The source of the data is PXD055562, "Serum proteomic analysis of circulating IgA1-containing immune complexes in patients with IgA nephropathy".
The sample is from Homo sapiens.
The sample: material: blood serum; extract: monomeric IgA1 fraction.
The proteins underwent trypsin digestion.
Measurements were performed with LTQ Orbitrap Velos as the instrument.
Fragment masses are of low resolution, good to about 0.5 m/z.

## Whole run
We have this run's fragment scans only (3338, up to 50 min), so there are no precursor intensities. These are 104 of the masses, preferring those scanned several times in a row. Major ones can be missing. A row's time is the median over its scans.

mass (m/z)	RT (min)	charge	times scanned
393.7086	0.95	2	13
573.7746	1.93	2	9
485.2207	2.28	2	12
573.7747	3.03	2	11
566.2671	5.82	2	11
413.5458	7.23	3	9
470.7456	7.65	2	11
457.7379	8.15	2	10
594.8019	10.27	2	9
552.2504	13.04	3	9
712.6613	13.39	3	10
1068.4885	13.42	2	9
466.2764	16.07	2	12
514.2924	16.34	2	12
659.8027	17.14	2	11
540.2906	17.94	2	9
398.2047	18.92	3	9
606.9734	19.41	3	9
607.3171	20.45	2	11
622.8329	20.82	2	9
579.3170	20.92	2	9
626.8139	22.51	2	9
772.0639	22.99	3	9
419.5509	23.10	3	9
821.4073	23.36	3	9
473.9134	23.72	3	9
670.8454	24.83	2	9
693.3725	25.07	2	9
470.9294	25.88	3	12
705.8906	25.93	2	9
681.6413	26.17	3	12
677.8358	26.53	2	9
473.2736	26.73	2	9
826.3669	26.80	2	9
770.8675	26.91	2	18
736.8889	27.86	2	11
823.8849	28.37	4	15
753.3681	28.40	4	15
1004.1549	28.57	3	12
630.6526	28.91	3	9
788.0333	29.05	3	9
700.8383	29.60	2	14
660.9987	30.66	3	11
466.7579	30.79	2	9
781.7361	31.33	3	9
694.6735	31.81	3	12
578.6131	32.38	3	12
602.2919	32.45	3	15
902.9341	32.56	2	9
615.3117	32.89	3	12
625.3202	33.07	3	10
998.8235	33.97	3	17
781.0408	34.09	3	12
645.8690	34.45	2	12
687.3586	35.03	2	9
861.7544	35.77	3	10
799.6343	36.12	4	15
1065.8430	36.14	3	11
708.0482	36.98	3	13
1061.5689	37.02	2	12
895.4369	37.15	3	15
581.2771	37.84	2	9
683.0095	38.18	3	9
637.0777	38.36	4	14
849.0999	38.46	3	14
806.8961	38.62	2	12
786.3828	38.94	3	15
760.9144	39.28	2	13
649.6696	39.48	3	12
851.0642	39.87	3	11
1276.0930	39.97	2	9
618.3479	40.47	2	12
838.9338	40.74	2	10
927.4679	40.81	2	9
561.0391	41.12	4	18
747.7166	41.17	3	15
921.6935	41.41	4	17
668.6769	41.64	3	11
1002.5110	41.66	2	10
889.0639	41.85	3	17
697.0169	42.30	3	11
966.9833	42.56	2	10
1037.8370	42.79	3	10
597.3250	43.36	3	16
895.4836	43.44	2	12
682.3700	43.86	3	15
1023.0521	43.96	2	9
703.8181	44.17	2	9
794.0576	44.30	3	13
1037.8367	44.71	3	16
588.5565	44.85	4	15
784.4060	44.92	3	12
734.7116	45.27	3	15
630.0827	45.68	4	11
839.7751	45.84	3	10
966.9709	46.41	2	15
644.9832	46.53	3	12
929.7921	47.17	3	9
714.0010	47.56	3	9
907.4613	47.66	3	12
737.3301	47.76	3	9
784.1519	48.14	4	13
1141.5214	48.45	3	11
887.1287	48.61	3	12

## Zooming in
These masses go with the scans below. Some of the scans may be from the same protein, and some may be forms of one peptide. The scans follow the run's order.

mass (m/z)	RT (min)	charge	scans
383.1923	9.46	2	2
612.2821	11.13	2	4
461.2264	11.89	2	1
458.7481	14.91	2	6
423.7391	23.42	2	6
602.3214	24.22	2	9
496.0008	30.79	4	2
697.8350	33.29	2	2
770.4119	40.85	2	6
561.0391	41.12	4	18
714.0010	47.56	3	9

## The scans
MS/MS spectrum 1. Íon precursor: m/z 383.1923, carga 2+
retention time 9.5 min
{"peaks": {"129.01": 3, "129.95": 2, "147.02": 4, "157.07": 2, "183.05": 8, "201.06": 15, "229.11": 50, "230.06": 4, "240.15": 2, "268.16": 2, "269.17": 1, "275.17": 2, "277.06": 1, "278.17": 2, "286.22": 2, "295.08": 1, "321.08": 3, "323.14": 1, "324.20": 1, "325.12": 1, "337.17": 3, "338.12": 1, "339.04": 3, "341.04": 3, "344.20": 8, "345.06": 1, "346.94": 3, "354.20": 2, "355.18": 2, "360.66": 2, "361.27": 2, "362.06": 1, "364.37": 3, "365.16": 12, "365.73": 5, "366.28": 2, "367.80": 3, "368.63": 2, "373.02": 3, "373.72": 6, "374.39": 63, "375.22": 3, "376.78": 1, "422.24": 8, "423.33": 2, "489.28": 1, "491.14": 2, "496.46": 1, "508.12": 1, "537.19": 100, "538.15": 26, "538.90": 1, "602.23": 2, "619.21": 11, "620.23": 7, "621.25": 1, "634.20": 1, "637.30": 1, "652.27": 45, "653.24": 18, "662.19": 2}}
Sequence: IDGGQYI (probable)
Protein: Titin (TTN, Q8WZ42)
Fragment ions:
  537.19 y5
  374.39 p-H2O^2+
  229.11 b2
  652.27 y6
  538.15 y5 M+1
  653.24 y6 M+1
  201.06 a2

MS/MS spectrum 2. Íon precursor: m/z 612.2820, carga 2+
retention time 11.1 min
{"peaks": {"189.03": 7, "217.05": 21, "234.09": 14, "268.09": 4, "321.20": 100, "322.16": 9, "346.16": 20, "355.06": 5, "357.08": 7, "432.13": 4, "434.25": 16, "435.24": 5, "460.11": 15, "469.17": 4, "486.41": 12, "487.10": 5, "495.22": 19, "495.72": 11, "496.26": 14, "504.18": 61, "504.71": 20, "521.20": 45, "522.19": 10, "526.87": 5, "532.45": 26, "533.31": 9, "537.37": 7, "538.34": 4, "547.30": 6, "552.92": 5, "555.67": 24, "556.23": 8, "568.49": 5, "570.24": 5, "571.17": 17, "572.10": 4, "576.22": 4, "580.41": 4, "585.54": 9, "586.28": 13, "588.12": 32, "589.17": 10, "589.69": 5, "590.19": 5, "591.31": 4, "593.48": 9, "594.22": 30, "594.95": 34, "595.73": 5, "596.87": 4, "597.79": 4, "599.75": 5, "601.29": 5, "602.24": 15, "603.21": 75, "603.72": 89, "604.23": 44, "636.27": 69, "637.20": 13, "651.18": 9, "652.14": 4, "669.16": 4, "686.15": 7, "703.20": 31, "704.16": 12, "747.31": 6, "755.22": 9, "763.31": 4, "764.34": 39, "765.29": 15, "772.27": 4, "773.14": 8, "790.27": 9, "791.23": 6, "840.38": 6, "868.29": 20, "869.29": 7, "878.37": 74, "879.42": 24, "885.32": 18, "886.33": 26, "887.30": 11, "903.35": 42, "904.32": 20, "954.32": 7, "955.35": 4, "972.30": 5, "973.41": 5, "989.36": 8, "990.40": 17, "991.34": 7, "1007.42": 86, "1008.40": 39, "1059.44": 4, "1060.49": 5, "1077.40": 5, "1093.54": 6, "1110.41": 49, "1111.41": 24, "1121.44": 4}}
Sequence: ICENQDSISSK (secure)
Protein: Albumin (ALB, P02768)
Fragment ions:
  321.20 y3
  603.72 p-H2O^2+
  1007.42 y9
  878.37 y8
  636.27 y6
  504.18 y9^2+
  1110.41 y10
  521.20 y5
  903.35 b8
  764.34 y7
  1008.40 y9 M+1
  588.12 b5
  703.20 b6
  886.33 b8-NH3
  555.67 y10^2+
  879.42 y8 M+1
  1111.41 y10 M+1
  217.05 b2
  346.16 b3
  904.32 b8 M+1
  885.32 b8-H2O
  990.40 b9
  571.17 b5-NH3
  434.25 y4
  460.11 b4
  765.29 y7 M+1
  234.09 y2
  637.20 y6 M+1
  704.16 b6 M+1
  887.30 b8-NH3 M+1
  522.19 y5 M+1
  589.17 b5 M+1
  790.27 b7
  773.14 b7-NH3
  989.36 y9-H2O
  189.03 a2
  991.34 b9 M+1
  686.15 b6-NH3
  791.23 b7 M+1
  747.31 y7-NH3
  435.24 y4 M+1
  973.41 b9-NH3
  570.24 b5-H2O
  972.30 b9-H2O
  1077.40 b10
  772.27 b7-H2O
  1059.44 b10-H2O
  572.10 b5-NH3 M+1
  432.13 a4

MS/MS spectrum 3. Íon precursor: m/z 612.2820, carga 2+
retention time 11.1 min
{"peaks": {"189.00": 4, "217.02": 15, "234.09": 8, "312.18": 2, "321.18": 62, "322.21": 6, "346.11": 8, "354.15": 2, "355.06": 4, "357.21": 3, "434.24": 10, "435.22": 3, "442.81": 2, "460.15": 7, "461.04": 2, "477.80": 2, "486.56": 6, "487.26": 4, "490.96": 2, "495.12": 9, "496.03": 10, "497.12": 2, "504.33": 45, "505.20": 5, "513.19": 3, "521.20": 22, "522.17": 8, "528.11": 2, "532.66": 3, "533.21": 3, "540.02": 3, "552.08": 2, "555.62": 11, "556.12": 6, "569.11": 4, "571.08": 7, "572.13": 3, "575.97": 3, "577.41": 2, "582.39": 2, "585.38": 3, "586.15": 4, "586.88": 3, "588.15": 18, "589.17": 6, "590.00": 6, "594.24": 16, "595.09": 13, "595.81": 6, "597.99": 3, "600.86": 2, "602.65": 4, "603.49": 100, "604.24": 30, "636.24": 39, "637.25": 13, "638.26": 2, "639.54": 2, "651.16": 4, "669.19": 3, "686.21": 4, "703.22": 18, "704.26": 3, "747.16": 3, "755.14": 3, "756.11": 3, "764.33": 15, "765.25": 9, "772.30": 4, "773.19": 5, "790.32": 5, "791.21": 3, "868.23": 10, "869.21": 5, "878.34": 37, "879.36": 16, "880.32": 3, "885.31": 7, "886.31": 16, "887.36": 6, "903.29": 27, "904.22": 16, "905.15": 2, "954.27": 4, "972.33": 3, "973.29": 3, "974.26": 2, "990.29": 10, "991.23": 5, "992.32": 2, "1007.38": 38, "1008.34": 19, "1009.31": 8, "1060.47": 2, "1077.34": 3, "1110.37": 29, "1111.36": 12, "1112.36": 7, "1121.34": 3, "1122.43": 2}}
The same precursor as scan 2 and at about the same time. The peaks in common include scan 2's y5, y6, y7, y8, y9, y9^2+, y10 and y10^2+.
Sequence: ICENQDSISSK (secure)
Protein: Albumin (ALB, P02768)
Fragment ions:
  603.49 p-H2O^2+
  321.18 y3
  504.33 y9^2+
  636.24 y6
  1007.38 y9
  878.34 y8
  1110.37 y10
  903.29 b8
  521.20 y5
  1008.34 y9 M+1
  588.15 b5
  703.22 b6
  879.36 y8 M+1
  886.31 b8-NH3
  904.22 b8 M+1
  764.33 y7
  217.02 b2
  637.25 y6 M+1
  1111.36 y10 M+1
  555.62 y10^2+
  990.29 b9
  434.24 y4
  495.12 y9-H2O^2+
  765.25 y7 M+1
  346.11 b3
  234.09 y2
  522.17 y5 M+1
  885.31 b8-H2O
  460.15 b4
  571.08 b5-NH3
  589.17 b5 M+1
  887.36 b8-NH3 M+1
  790.32 b7
  991.23 b9 M+1
  773.19 b7-NH3
  189.00 a2
  686.21 b6-NH3
  772.30 b7-H2O
  972.33 b9-H2O
  1077.34 b10
  435.22 y4 M+1
  572.13 b5-NH3 M+1
  704.26 b6 M+1
  791.21 b7 M+1
  461.04 b4 M+1

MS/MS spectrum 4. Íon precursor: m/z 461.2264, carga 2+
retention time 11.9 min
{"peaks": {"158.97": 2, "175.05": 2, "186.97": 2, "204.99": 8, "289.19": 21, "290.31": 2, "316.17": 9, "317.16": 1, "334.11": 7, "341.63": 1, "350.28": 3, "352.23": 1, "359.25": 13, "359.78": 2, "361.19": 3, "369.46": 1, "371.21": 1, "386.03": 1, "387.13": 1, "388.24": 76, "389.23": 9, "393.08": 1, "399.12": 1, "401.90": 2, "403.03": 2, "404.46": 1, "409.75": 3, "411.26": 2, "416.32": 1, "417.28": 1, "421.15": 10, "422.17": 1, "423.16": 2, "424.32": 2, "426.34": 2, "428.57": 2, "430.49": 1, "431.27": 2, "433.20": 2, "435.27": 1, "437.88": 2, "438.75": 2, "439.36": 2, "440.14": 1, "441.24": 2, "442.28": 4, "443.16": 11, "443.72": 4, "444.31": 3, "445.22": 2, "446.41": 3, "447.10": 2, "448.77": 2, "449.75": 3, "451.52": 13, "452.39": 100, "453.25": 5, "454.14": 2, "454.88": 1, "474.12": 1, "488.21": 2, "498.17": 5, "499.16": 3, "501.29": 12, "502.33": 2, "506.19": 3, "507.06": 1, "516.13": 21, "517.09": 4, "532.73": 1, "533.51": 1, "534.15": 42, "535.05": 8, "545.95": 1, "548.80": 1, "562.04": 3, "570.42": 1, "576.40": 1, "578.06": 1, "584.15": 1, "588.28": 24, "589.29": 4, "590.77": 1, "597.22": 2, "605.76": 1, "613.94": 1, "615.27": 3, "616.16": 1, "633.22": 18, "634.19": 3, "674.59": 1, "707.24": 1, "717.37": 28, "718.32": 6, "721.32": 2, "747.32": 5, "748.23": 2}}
Sequence: CTESLVNR (secure)
Protein: Albumin (ALB, P02768)
Fragment ions:
  452.39 p-H2O^2+
  388.24 y3
  534.15 b5
  717.37 y6
  588.28 y5
  289.19 y2
  516.13 b5-H2O
  633.22 b6
  359.25 y6^2+
  501.29 y4
  421.15 b4
  389.23 y3 M+1
  316.17 b3-H2O
  204.99 b2
  535.05 b5 M+1
  334.11 b3
  718.32 y6 M+1
  747.32 b7
  589.29 y5 M+1
  517.09 b5-H2O M+1
  615.27 b6-H2O
  634.19 b6 M+1
  506.19 a5
  409.75 y7^2+
  502.33 y4 M+1
  175.05 y1
  748.23 b7 M+1
  422.17 b4 M+1
  616.16 b6-H2O M+1

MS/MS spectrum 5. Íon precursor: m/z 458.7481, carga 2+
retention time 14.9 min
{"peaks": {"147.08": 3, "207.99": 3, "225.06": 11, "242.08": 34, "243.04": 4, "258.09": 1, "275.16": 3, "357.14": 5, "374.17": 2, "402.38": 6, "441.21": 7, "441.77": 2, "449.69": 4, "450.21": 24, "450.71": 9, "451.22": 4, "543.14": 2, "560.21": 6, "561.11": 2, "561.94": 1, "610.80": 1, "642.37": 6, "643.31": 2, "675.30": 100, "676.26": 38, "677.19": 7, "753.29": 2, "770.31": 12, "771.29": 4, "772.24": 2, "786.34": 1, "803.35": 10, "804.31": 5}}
Sequence: IQDWVQK (secure)
Protein: Haptoglobin (HP, P00738)
Fragment ions:
  675.30 y5
  676.26 y5 M+1
  242.08 b2
  770.31 b6
  225.06 b2-NH3
  803.35 y6
  450.71 p-NH3^2+
  402.38 y6^2+
  642.37 b5
  560.21 y4
  804.31 y6 M+1
  771.29 b6 M+1
  449.69 p-H2O^2+
  275.16 y2
  147.08 y1
  561.11 y4 M+1
  374.17 y3
  643.31 b5 M+1
  753.29 b6-NH3

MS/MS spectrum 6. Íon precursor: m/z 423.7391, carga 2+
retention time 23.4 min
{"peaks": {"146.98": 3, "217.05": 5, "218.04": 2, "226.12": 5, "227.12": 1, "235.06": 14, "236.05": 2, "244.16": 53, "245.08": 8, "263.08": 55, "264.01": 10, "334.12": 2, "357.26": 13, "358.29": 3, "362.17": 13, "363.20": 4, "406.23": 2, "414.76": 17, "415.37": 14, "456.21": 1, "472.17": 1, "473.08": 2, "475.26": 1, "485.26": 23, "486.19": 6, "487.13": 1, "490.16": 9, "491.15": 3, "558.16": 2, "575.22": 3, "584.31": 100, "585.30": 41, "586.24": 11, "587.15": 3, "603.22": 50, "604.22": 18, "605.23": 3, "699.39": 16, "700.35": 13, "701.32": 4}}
Sequence: FDVQIPK (secure)
Protein: Inter-alpha-trypsin inhibitor heavy chain H2 (ITIH2, P19823)
Fragment ions:
  584.31 y5
  263.08 b2
  244.16 y2
  603.22 b5
  585.30 y5 M+1
  485.26 y4
  604.22 b5 M+1
  414.76 p-H2O^2+
  699.39 y6
  235.06 a2
  357.26 y3
  700.35 b6
  362.17 b3
  490.16 b4
  486.19 y4 M+1
  226.12 y2-H2O
  701.32 b6 M+1
  363.20 b3 M+1
  491.15 b4 M+1
  575.22 a5
  358.29 y3 M+1
  146.98 y1
  334.12 a3
  472.17 b4-H2O

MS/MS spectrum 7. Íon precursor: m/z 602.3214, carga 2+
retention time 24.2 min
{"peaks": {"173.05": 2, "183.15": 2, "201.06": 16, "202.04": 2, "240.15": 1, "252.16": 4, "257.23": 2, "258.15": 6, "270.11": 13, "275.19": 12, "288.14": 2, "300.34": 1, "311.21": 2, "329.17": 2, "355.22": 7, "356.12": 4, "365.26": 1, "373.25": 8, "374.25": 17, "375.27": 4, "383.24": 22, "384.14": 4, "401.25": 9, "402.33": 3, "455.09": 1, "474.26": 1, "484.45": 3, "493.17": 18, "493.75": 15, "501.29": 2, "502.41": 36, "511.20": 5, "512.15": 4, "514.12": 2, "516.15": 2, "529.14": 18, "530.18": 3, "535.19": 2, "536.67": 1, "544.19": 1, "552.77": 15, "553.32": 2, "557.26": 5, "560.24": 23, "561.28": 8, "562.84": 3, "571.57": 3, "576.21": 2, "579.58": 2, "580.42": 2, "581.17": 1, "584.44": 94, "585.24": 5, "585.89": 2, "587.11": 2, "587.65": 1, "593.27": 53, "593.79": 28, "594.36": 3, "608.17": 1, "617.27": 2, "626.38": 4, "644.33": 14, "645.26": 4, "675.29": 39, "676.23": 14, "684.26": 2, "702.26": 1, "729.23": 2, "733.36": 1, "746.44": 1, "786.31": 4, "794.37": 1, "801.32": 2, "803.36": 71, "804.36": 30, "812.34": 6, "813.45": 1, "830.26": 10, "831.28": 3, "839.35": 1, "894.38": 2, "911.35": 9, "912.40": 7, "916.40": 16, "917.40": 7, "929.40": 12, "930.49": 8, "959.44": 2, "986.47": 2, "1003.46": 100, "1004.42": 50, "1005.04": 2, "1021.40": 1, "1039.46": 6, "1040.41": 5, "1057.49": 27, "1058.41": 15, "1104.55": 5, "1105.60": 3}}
Against scan 5, the neutral mass is about 287.15 Da heavier. Shared peaks include scan 5's y2, y3, y4, y5 and y6. Shifted by that mass: scan 5's b2 to 529.14 (b5 here), b5 to 929.40 (b8 here), b6 to 1057.49 (b9 here).
Sequence: VTSIQDWVQK (secure)
Protein: Haptoglobin (HP, P00738)
Fragment ions:
  1003.46 y8
  803.36 y6
  593.27 p-H2O^2+
  1004.42 y8 M+1
  675.29 y5
  502.41 y8^2+
  804.36 y6 M+1
  1057.49 b9
  560.24 y4
  383.24 b4-H2O
  493.17 y8-H2O^2+
  529.14 b5
  374.25 y3
  916.40 y7
  201.06 b2
  552.77 y9^2+
  1058.41 b9 M+1
  644.33 b6
  676.23 y5 M+1
  270.11 b3-H2O
  275.19 y2
  929.40 b8
  830.26 b7
  911.35 b8-H2O
  401.25 b4
  561.28 y4 M+1
  930.49 b8 M+1
  373.25 a4
  917.40 y7 M+1
  258.15 y2-NH3
  1039.46 b9-H2O
  812.34 b7-H2O
  1104.55 y9
  511.20 b5-H2O
  786.31 y6-NH3
  645.26 b6 M+1
  626.38 b6-H2O
  375.27 y3 M+1
  831.28 b7 M+1
  530.18 b5 M+1
  1105.60 y9 M+1
  288.14 b3
  183.15 b2-H2O
  173.05 a2
  813.45 b7-H2O M+1

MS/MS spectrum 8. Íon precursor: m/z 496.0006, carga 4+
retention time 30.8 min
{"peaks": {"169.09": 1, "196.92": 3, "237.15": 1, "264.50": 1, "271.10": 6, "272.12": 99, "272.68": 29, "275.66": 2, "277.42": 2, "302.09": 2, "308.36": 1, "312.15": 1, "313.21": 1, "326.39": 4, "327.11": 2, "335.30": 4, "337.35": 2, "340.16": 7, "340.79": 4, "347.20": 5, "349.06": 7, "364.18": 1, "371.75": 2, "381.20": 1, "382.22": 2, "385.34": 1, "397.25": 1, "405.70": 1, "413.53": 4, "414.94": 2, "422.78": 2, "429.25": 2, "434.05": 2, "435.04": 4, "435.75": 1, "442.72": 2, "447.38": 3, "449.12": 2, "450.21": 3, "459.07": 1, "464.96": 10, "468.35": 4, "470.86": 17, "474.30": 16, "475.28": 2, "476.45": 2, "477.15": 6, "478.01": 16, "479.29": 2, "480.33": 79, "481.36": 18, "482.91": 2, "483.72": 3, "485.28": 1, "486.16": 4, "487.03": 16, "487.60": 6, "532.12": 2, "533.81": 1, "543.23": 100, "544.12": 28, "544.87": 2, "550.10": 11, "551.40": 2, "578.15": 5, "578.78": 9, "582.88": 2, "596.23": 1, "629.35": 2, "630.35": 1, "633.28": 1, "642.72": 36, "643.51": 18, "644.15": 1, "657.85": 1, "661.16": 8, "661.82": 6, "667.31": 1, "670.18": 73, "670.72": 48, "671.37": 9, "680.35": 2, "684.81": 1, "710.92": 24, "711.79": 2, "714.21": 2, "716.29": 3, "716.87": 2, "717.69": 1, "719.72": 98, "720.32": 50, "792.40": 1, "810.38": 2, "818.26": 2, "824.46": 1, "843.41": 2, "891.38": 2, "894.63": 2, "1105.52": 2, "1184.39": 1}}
Sequence: HVPDTFEGHFDGVPVISK (secure)
Protein: Inter-alpha-trypsin inhibitor heavy chain H2 (ITIH2, P19823)
Fragment ions:
  543.23 y5
  272.12 y5^2+
  719.72 b13^2+
  480.33 b13^3+
  670.18 b12^2+
  642.72 y12^2+
  544.12 y5 M+1
  710.92 b13-H2O^2+
  478.01 y13^3+
  474.30 b13-H2O^3+
  578.78 y11^2+
  349.06 b6^2+
  347.20 y3
  716.29 y13^2+
  449.12 b4
  275.66 b5^2+
  532.12 b5-H2O

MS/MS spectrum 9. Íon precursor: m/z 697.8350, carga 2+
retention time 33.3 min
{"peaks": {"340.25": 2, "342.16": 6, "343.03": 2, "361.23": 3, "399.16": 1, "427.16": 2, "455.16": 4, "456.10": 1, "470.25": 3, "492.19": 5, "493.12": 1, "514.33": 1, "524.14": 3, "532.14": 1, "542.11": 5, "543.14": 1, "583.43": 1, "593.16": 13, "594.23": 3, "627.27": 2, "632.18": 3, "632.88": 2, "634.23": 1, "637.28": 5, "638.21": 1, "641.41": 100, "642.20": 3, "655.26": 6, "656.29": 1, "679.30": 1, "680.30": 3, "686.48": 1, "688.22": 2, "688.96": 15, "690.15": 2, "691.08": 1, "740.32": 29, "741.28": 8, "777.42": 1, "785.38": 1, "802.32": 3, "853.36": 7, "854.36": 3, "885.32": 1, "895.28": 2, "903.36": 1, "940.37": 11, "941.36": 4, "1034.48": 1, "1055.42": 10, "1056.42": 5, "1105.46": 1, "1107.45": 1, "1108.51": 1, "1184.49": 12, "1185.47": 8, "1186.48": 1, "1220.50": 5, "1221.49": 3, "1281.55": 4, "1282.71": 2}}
Sequence: IPEDSIFTMADR (secure)
Protein: Protein AMBP (AMBP, P02760)
Fragment ions:
  641.41 y11^2+
  740.32 y6
  688.96 p-H2O^2+
  593.16 y5
  1184.49 y10
  940.37 y8
  1055.42 y9
  1185.47 y10 M+1
  741.28 y6 M+1
  853.36 y7
  655.26 b6
  542.11 b5
  492.19 y4
  1220.50 b11
  1056.42 y9 M+1
  637.28 b6-H2O
  1281.55 y11
  455.16 b4
  941.36 y8 M+1
  361.23 y3
  524.14 b5-H2O
  854.36 y7 M+1
  802.32 b7
  1221.49 b11 M+1
  594.23 y5 M+1
  1282.71 y11 M+1
  543.14 b5 M+1
  1034.48 b9
  638.21 b6-H2O M+1
  493.12 y4 M+1
  656.29 b6 M+1
  456.10 b4 M+1

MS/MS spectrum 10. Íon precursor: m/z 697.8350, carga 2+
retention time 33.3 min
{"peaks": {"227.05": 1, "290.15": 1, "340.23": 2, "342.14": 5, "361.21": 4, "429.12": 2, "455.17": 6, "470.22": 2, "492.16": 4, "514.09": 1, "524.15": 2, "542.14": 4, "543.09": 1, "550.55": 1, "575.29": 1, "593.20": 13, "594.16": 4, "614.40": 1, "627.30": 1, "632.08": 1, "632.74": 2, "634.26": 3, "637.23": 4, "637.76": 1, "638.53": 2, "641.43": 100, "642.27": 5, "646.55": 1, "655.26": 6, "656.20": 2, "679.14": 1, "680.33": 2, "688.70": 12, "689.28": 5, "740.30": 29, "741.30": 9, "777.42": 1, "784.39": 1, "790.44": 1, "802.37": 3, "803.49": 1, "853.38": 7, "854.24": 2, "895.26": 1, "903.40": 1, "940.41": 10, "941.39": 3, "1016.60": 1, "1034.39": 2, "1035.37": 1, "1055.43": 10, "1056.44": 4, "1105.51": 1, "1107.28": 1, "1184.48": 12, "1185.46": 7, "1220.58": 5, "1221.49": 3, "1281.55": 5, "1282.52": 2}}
Same precursor as scan 9 and at about the same time. Shared peaks include scan 9's y5, y6, y7, y8, y9, y10, y11 and y11^2+.
Sequence: IPEDSIFTMADR (secure)
Protein: Protein AMBP (AMBP, P02760)
Fragment ions:
  641.43 y11^2+
  740.30 y6
  593.20 y5
  688.70 p-H2O^2+
  1184.48 y10
  1055.43 y9
  940.41 y8
  741.30 y6 M+1
  853.38 y7
  1185.46 y10 M+1
  455.17 b4
  655.26 b6
  1220.58 b11
  1281.55 y11
  492.16 y4
  1056.44 y9 M+1
  637.23 b6-H2O
  594.16 y5 M+1
  542.14 b5
  361.21 y3
  1221.49 b11 M+1
  802.37 b7
  941.39 y8 M+1
  1282.52 y11 M+1
  524.15 b5-H2O
  854.24 y7 M+1
  656.20 b6 M+1
  290.15 y2
  803.49 b7 M+1
  1105.51 b10
  543.09 b5 M+1
  903.40 b8

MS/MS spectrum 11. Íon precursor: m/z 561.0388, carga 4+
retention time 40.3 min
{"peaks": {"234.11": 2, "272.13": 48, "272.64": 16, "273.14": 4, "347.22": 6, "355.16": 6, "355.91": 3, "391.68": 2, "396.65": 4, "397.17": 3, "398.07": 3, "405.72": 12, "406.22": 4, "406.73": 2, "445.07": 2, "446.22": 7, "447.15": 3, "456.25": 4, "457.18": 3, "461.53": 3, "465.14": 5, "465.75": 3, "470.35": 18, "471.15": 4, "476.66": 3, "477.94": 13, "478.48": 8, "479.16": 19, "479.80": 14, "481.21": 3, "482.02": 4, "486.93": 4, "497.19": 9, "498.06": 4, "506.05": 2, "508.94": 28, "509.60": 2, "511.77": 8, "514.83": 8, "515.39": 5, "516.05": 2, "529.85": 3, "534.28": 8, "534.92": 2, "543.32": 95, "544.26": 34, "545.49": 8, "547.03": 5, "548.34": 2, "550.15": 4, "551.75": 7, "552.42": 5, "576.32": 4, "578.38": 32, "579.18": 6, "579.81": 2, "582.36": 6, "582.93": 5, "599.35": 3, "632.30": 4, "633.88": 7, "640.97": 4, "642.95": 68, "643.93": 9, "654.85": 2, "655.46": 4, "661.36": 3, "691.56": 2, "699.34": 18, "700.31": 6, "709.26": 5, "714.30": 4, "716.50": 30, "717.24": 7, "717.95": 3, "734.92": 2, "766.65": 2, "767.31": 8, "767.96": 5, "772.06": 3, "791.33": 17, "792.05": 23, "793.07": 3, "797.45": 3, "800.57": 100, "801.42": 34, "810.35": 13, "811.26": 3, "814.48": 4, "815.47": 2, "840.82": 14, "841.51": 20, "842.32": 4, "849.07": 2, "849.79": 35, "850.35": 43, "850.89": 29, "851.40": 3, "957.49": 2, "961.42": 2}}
Against scan 8, the neutral mass is about 260.15 Da heavier. Shared peaks include scan 8's y3, y5, y5^2+, y11^2+, y12^2+, y13^2+ and y13^3+. Shifted by that mass, divided by the ion's charge: that scan's b4 to 709.26 (b6 here), b5^2+ to 405.72 (b7^2+ here), b12^2+ to 800.57 (b14^2+ here).
Sequence: FLHVPDTFEGHFDGVPVISK (secure)
Protein: Inter-alpha-trypsin inhibitor heavy chain H2 (ITIH2, P19823)
Fragment ions:
  800.57 b14^2+
  543.32 y5
  642.95 y12^2+
  272.13 y5^2+
  850.35 b15^2+
  544.26 y5 M+1
  578.38 y11^2+
  716.50 y13^2+
  479.16 b8^2+ or b4-H2O
  699.34 y7
  791.33 b14-H2O^2+
  840.82 b15-H2O^2+
  477.94 y13^3+
  810.35 b7
  405.72 b7^2+
  497.19 b4
  767.31 y14^2+
  511.77 y14^3+
  446.22 y4
  347.22 y3
  700.31 y7 M+1
  709.26 b6
  814.48 y8
  498.06 b4 M+1
  447.15 y4 M+1
  811.26 b7 M+1
  815.47 y8 M+1

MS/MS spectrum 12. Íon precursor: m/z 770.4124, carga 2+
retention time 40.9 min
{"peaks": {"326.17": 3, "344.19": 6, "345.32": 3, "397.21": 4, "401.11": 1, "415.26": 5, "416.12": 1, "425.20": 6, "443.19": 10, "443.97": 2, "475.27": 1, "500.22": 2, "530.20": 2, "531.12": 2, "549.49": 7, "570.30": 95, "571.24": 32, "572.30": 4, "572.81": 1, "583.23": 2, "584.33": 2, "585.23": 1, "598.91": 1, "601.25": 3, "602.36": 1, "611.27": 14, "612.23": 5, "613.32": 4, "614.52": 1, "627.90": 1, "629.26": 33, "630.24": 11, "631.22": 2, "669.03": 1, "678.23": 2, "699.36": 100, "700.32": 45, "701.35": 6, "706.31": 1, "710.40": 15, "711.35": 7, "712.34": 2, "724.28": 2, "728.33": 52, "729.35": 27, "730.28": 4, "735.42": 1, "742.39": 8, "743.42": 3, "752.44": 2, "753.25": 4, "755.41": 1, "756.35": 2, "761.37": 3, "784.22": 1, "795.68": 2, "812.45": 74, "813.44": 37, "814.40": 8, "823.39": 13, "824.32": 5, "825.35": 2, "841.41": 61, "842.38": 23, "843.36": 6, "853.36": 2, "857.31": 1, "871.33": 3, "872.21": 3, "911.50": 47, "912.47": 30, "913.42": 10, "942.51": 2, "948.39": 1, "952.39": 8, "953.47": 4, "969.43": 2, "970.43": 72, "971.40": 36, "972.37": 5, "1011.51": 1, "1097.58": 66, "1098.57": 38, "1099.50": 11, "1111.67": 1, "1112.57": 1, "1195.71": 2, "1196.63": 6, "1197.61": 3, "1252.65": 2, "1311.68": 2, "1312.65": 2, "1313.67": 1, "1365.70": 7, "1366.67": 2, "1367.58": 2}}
Sequence: EVDVWVIEPQGLR (secure)
Protein: Inter-alpha-trypsin inhibitor heavy chain H2 (ITIH2, P19823)
Fragment ions:
  699.36 y6
  570.30 y5
  812.45 y7
  970.43 b8
  1097.58 y9
  841.41 b7
  728.33 b6
  911.50 y8
  700.32 y6 M+1
  1098.57 y9 M+1
  813.44 y7 M+1
  971.40 b8 M+1
  629.26 b5
  571.24 y5 M+1
  912.47 y8 M+1
  729.35 b6 M+1
  842.38 b7 M+1
  710.40 b6-H2O
  611.27 b5-H2O
  823.39 b7-H2O
  630.24 b5 M+1
  443.19 b4
  952.39 b8-H2O
  711.35 b6-H2O M+1
  1365.70 b12
  344.19 b3
  1196.63 y10
  425.20 b4-H2O
  415.26 a4
  824.32 b7-H2O M+1
  953.47 b8-H2O M+1
  326.17 b3-H2O
  1197.61 y10 M+1
  601.25 a5
  761.37 p-H2O^2+
  1366.67 b12 M+1
  1195.71 b10

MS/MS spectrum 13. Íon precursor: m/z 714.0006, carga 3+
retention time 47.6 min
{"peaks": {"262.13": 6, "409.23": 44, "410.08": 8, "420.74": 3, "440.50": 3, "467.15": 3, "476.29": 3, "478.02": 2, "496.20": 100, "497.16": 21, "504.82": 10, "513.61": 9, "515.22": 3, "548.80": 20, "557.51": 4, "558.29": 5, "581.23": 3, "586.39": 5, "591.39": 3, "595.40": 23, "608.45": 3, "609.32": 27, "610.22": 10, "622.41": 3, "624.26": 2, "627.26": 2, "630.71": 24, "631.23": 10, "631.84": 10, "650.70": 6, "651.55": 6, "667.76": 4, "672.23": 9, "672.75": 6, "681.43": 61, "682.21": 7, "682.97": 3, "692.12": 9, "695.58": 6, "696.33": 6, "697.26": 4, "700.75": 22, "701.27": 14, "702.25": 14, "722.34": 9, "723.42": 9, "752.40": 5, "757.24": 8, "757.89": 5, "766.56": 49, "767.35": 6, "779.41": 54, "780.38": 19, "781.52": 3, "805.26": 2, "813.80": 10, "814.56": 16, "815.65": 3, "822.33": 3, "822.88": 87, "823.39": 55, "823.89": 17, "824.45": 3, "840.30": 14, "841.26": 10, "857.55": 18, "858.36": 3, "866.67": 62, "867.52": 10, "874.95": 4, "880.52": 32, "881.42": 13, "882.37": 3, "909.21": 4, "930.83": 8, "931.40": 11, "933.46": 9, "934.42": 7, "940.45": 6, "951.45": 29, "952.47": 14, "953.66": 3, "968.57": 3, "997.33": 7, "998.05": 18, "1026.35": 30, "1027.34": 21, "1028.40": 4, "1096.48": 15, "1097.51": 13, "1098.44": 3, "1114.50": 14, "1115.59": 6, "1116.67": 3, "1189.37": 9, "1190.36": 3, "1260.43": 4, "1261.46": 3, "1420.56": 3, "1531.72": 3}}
Sequence: HDLEEDTWYATGILSFDK (secure)
Protein: Haptoglobin (HP, P00738)
Fragment ions:
  496.20 y4
  822.88 b14^2+
  866.67 b15^2+
  681.43 b11^2+
  779.41 y7
  766.56 b13^2+
  409.23 y3
  880.52 y8
  1026.35 b8
  951.45 y9
  609.32 y5
  630.71 b10^2+
  595.40 b9^2+
  700.75 b12-H2O^2+
  497.16 y4 M+1
  1027.34 b8 M+1
  548.80 y10-H2O^2+
  780.38 y7 M+1
  857.55 b15-H2O^2+
  814.56 y14-H2O^2+ or b14-NH3^2+
  840.30 b7
  1114.50 y10
  952.47 y9 M+1
  881.42 y8 M+1
  931.40 b16-H2O^2+ or b16-NH3^2+
  610.22 y5 M+1
  722.34 y6
  933.46 y9-H2O
  1189.37 b9
  672.23 b11-H2O^2+
  513.61 b8^2+
  757.24 b13-H2O^2+
  410.08 y3 M+1
  997.33 b17^2+
  934.42 y9-H2O M+1
  1115.59 y10 M+1
  262.13 y2
  1260.43 b10
  1190.36 b9 M+1
  591.39 y5-H2O
  822.33 b7-H2O
  420.74 b7^2+
  1261.46 b10 M+1
  476.29 y9^2+
  1531.72 b13
  624.26 b5

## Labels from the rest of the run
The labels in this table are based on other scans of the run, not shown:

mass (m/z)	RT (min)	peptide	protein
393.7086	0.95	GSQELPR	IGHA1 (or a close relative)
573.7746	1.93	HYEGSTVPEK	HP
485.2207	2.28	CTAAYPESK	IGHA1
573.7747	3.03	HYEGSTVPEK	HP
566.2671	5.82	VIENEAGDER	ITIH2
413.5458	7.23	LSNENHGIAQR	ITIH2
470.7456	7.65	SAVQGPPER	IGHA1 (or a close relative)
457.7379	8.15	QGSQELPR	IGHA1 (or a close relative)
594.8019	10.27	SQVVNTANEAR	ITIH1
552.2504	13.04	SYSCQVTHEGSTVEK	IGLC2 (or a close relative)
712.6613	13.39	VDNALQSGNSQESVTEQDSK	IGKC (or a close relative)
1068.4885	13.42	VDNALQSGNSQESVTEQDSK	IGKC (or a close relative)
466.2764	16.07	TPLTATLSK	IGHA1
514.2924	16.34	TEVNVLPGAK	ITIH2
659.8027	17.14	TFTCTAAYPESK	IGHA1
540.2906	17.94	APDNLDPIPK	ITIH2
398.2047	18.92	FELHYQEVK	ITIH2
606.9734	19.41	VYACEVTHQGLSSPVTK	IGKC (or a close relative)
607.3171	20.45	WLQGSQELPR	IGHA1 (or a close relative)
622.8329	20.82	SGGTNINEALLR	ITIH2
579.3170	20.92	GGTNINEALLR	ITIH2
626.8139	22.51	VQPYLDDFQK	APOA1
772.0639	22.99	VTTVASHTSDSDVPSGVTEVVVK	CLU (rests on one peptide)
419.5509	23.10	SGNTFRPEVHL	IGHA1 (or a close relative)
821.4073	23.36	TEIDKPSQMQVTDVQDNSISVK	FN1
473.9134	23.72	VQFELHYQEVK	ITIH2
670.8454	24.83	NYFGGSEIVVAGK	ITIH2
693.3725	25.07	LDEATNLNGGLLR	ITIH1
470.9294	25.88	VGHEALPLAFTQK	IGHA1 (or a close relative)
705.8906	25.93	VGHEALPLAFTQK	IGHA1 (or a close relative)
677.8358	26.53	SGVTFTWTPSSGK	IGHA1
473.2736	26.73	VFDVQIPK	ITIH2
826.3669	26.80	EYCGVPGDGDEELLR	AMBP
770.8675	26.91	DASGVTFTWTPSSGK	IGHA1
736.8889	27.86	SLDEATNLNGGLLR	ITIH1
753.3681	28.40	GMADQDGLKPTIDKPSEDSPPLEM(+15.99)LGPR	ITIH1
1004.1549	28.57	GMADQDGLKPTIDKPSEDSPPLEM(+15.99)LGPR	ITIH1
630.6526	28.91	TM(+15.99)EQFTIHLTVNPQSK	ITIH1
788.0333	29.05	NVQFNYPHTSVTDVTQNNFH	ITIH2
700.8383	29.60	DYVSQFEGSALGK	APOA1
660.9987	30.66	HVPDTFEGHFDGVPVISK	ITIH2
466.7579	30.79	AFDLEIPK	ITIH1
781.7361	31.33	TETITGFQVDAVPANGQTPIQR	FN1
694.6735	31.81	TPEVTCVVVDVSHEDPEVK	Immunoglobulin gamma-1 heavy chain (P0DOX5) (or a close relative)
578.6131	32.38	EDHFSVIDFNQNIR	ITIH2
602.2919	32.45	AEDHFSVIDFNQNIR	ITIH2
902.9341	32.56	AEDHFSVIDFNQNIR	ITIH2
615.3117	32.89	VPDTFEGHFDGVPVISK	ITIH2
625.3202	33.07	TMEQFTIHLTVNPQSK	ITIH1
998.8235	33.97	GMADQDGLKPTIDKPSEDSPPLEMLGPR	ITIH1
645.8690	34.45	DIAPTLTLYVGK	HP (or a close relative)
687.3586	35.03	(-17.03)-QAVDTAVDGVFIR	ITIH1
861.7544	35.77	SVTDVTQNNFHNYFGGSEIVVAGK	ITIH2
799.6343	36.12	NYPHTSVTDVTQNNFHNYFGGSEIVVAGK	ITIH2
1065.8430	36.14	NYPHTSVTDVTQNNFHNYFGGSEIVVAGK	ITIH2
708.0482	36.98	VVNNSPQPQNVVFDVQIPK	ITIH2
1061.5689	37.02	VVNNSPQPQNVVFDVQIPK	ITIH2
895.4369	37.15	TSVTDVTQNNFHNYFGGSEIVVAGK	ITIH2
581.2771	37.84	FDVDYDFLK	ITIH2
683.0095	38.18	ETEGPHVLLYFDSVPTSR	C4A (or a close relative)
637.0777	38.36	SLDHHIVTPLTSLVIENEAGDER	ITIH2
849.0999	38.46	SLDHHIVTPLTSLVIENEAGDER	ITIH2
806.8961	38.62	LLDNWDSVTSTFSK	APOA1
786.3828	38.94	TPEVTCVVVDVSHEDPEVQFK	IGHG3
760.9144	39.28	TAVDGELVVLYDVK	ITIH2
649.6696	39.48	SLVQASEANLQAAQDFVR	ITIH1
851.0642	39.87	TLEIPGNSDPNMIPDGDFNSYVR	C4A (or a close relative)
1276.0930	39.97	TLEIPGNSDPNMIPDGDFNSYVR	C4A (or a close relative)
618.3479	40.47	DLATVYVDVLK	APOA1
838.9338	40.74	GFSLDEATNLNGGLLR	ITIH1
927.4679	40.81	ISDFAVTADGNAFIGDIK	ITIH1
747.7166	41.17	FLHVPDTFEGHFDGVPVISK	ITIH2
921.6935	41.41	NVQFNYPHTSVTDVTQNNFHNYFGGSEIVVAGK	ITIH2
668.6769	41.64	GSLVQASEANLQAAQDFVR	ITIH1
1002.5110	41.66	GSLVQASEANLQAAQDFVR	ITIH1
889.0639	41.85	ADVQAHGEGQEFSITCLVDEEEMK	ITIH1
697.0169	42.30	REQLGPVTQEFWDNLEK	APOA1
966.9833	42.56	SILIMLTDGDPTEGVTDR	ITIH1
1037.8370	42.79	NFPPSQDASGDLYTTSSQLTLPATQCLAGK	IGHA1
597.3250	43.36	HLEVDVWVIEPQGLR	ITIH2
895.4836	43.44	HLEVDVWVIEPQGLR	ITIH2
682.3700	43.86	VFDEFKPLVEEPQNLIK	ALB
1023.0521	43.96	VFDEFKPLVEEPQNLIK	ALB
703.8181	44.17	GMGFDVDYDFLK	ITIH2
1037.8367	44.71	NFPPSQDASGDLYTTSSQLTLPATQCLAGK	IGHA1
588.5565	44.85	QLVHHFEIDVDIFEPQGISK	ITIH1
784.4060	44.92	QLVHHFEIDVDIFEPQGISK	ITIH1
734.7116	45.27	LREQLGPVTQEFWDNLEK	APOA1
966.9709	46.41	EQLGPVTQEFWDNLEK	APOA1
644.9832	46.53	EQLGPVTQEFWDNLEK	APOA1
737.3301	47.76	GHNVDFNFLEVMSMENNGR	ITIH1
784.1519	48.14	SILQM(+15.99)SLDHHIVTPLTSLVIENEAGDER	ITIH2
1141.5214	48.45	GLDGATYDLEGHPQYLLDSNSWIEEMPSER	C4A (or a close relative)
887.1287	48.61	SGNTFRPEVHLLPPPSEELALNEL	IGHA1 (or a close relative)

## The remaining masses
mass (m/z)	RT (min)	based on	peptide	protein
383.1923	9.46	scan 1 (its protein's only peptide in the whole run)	IDGGQYI	TTN (rests on one peptide)
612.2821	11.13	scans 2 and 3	ICENQDSISSK	ALB
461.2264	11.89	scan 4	CTESLVNR	ALB
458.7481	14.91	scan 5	IQDWVQK	HP
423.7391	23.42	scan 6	FDVQIPK	ITIH2
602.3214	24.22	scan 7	VTSIQDWVQK	HP
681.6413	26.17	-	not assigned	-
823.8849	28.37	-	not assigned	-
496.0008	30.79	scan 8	HVPDTFEGHFDGVPVISK	ITIH2
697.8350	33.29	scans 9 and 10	IPEDSIFTMADR	AMBP
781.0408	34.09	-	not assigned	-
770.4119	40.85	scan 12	EVDVWVIEPQGLR	ITIH2
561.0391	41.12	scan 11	FLHVPDTFEGHFDGVPVISK	ITIH2
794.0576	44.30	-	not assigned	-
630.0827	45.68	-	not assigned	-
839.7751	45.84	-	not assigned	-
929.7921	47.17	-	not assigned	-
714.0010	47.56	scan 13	HDLEEDTWYATGILSFDK	HP
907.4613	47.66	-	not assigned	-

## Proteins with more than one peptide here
- Scans 2, 3 and 4: 2 peptides of Albumin (ALB, P02768). These scans cover residues 288-298 and 501-508 of its 609 residues.
- Scans 5, 7 and 13: 3 peptides of Haptoglobin (HP, P00738). These scans cover residues 362-379 and 392-401 of its 406 residues.
- Scans 6, 8, 11 and 12: 4 peptides of Inter-alpha-trypsin inhibitor heavy chain H2 (ITIH2, P19823). These scans cover residues 106-112 and 210-242 of its 946 residues.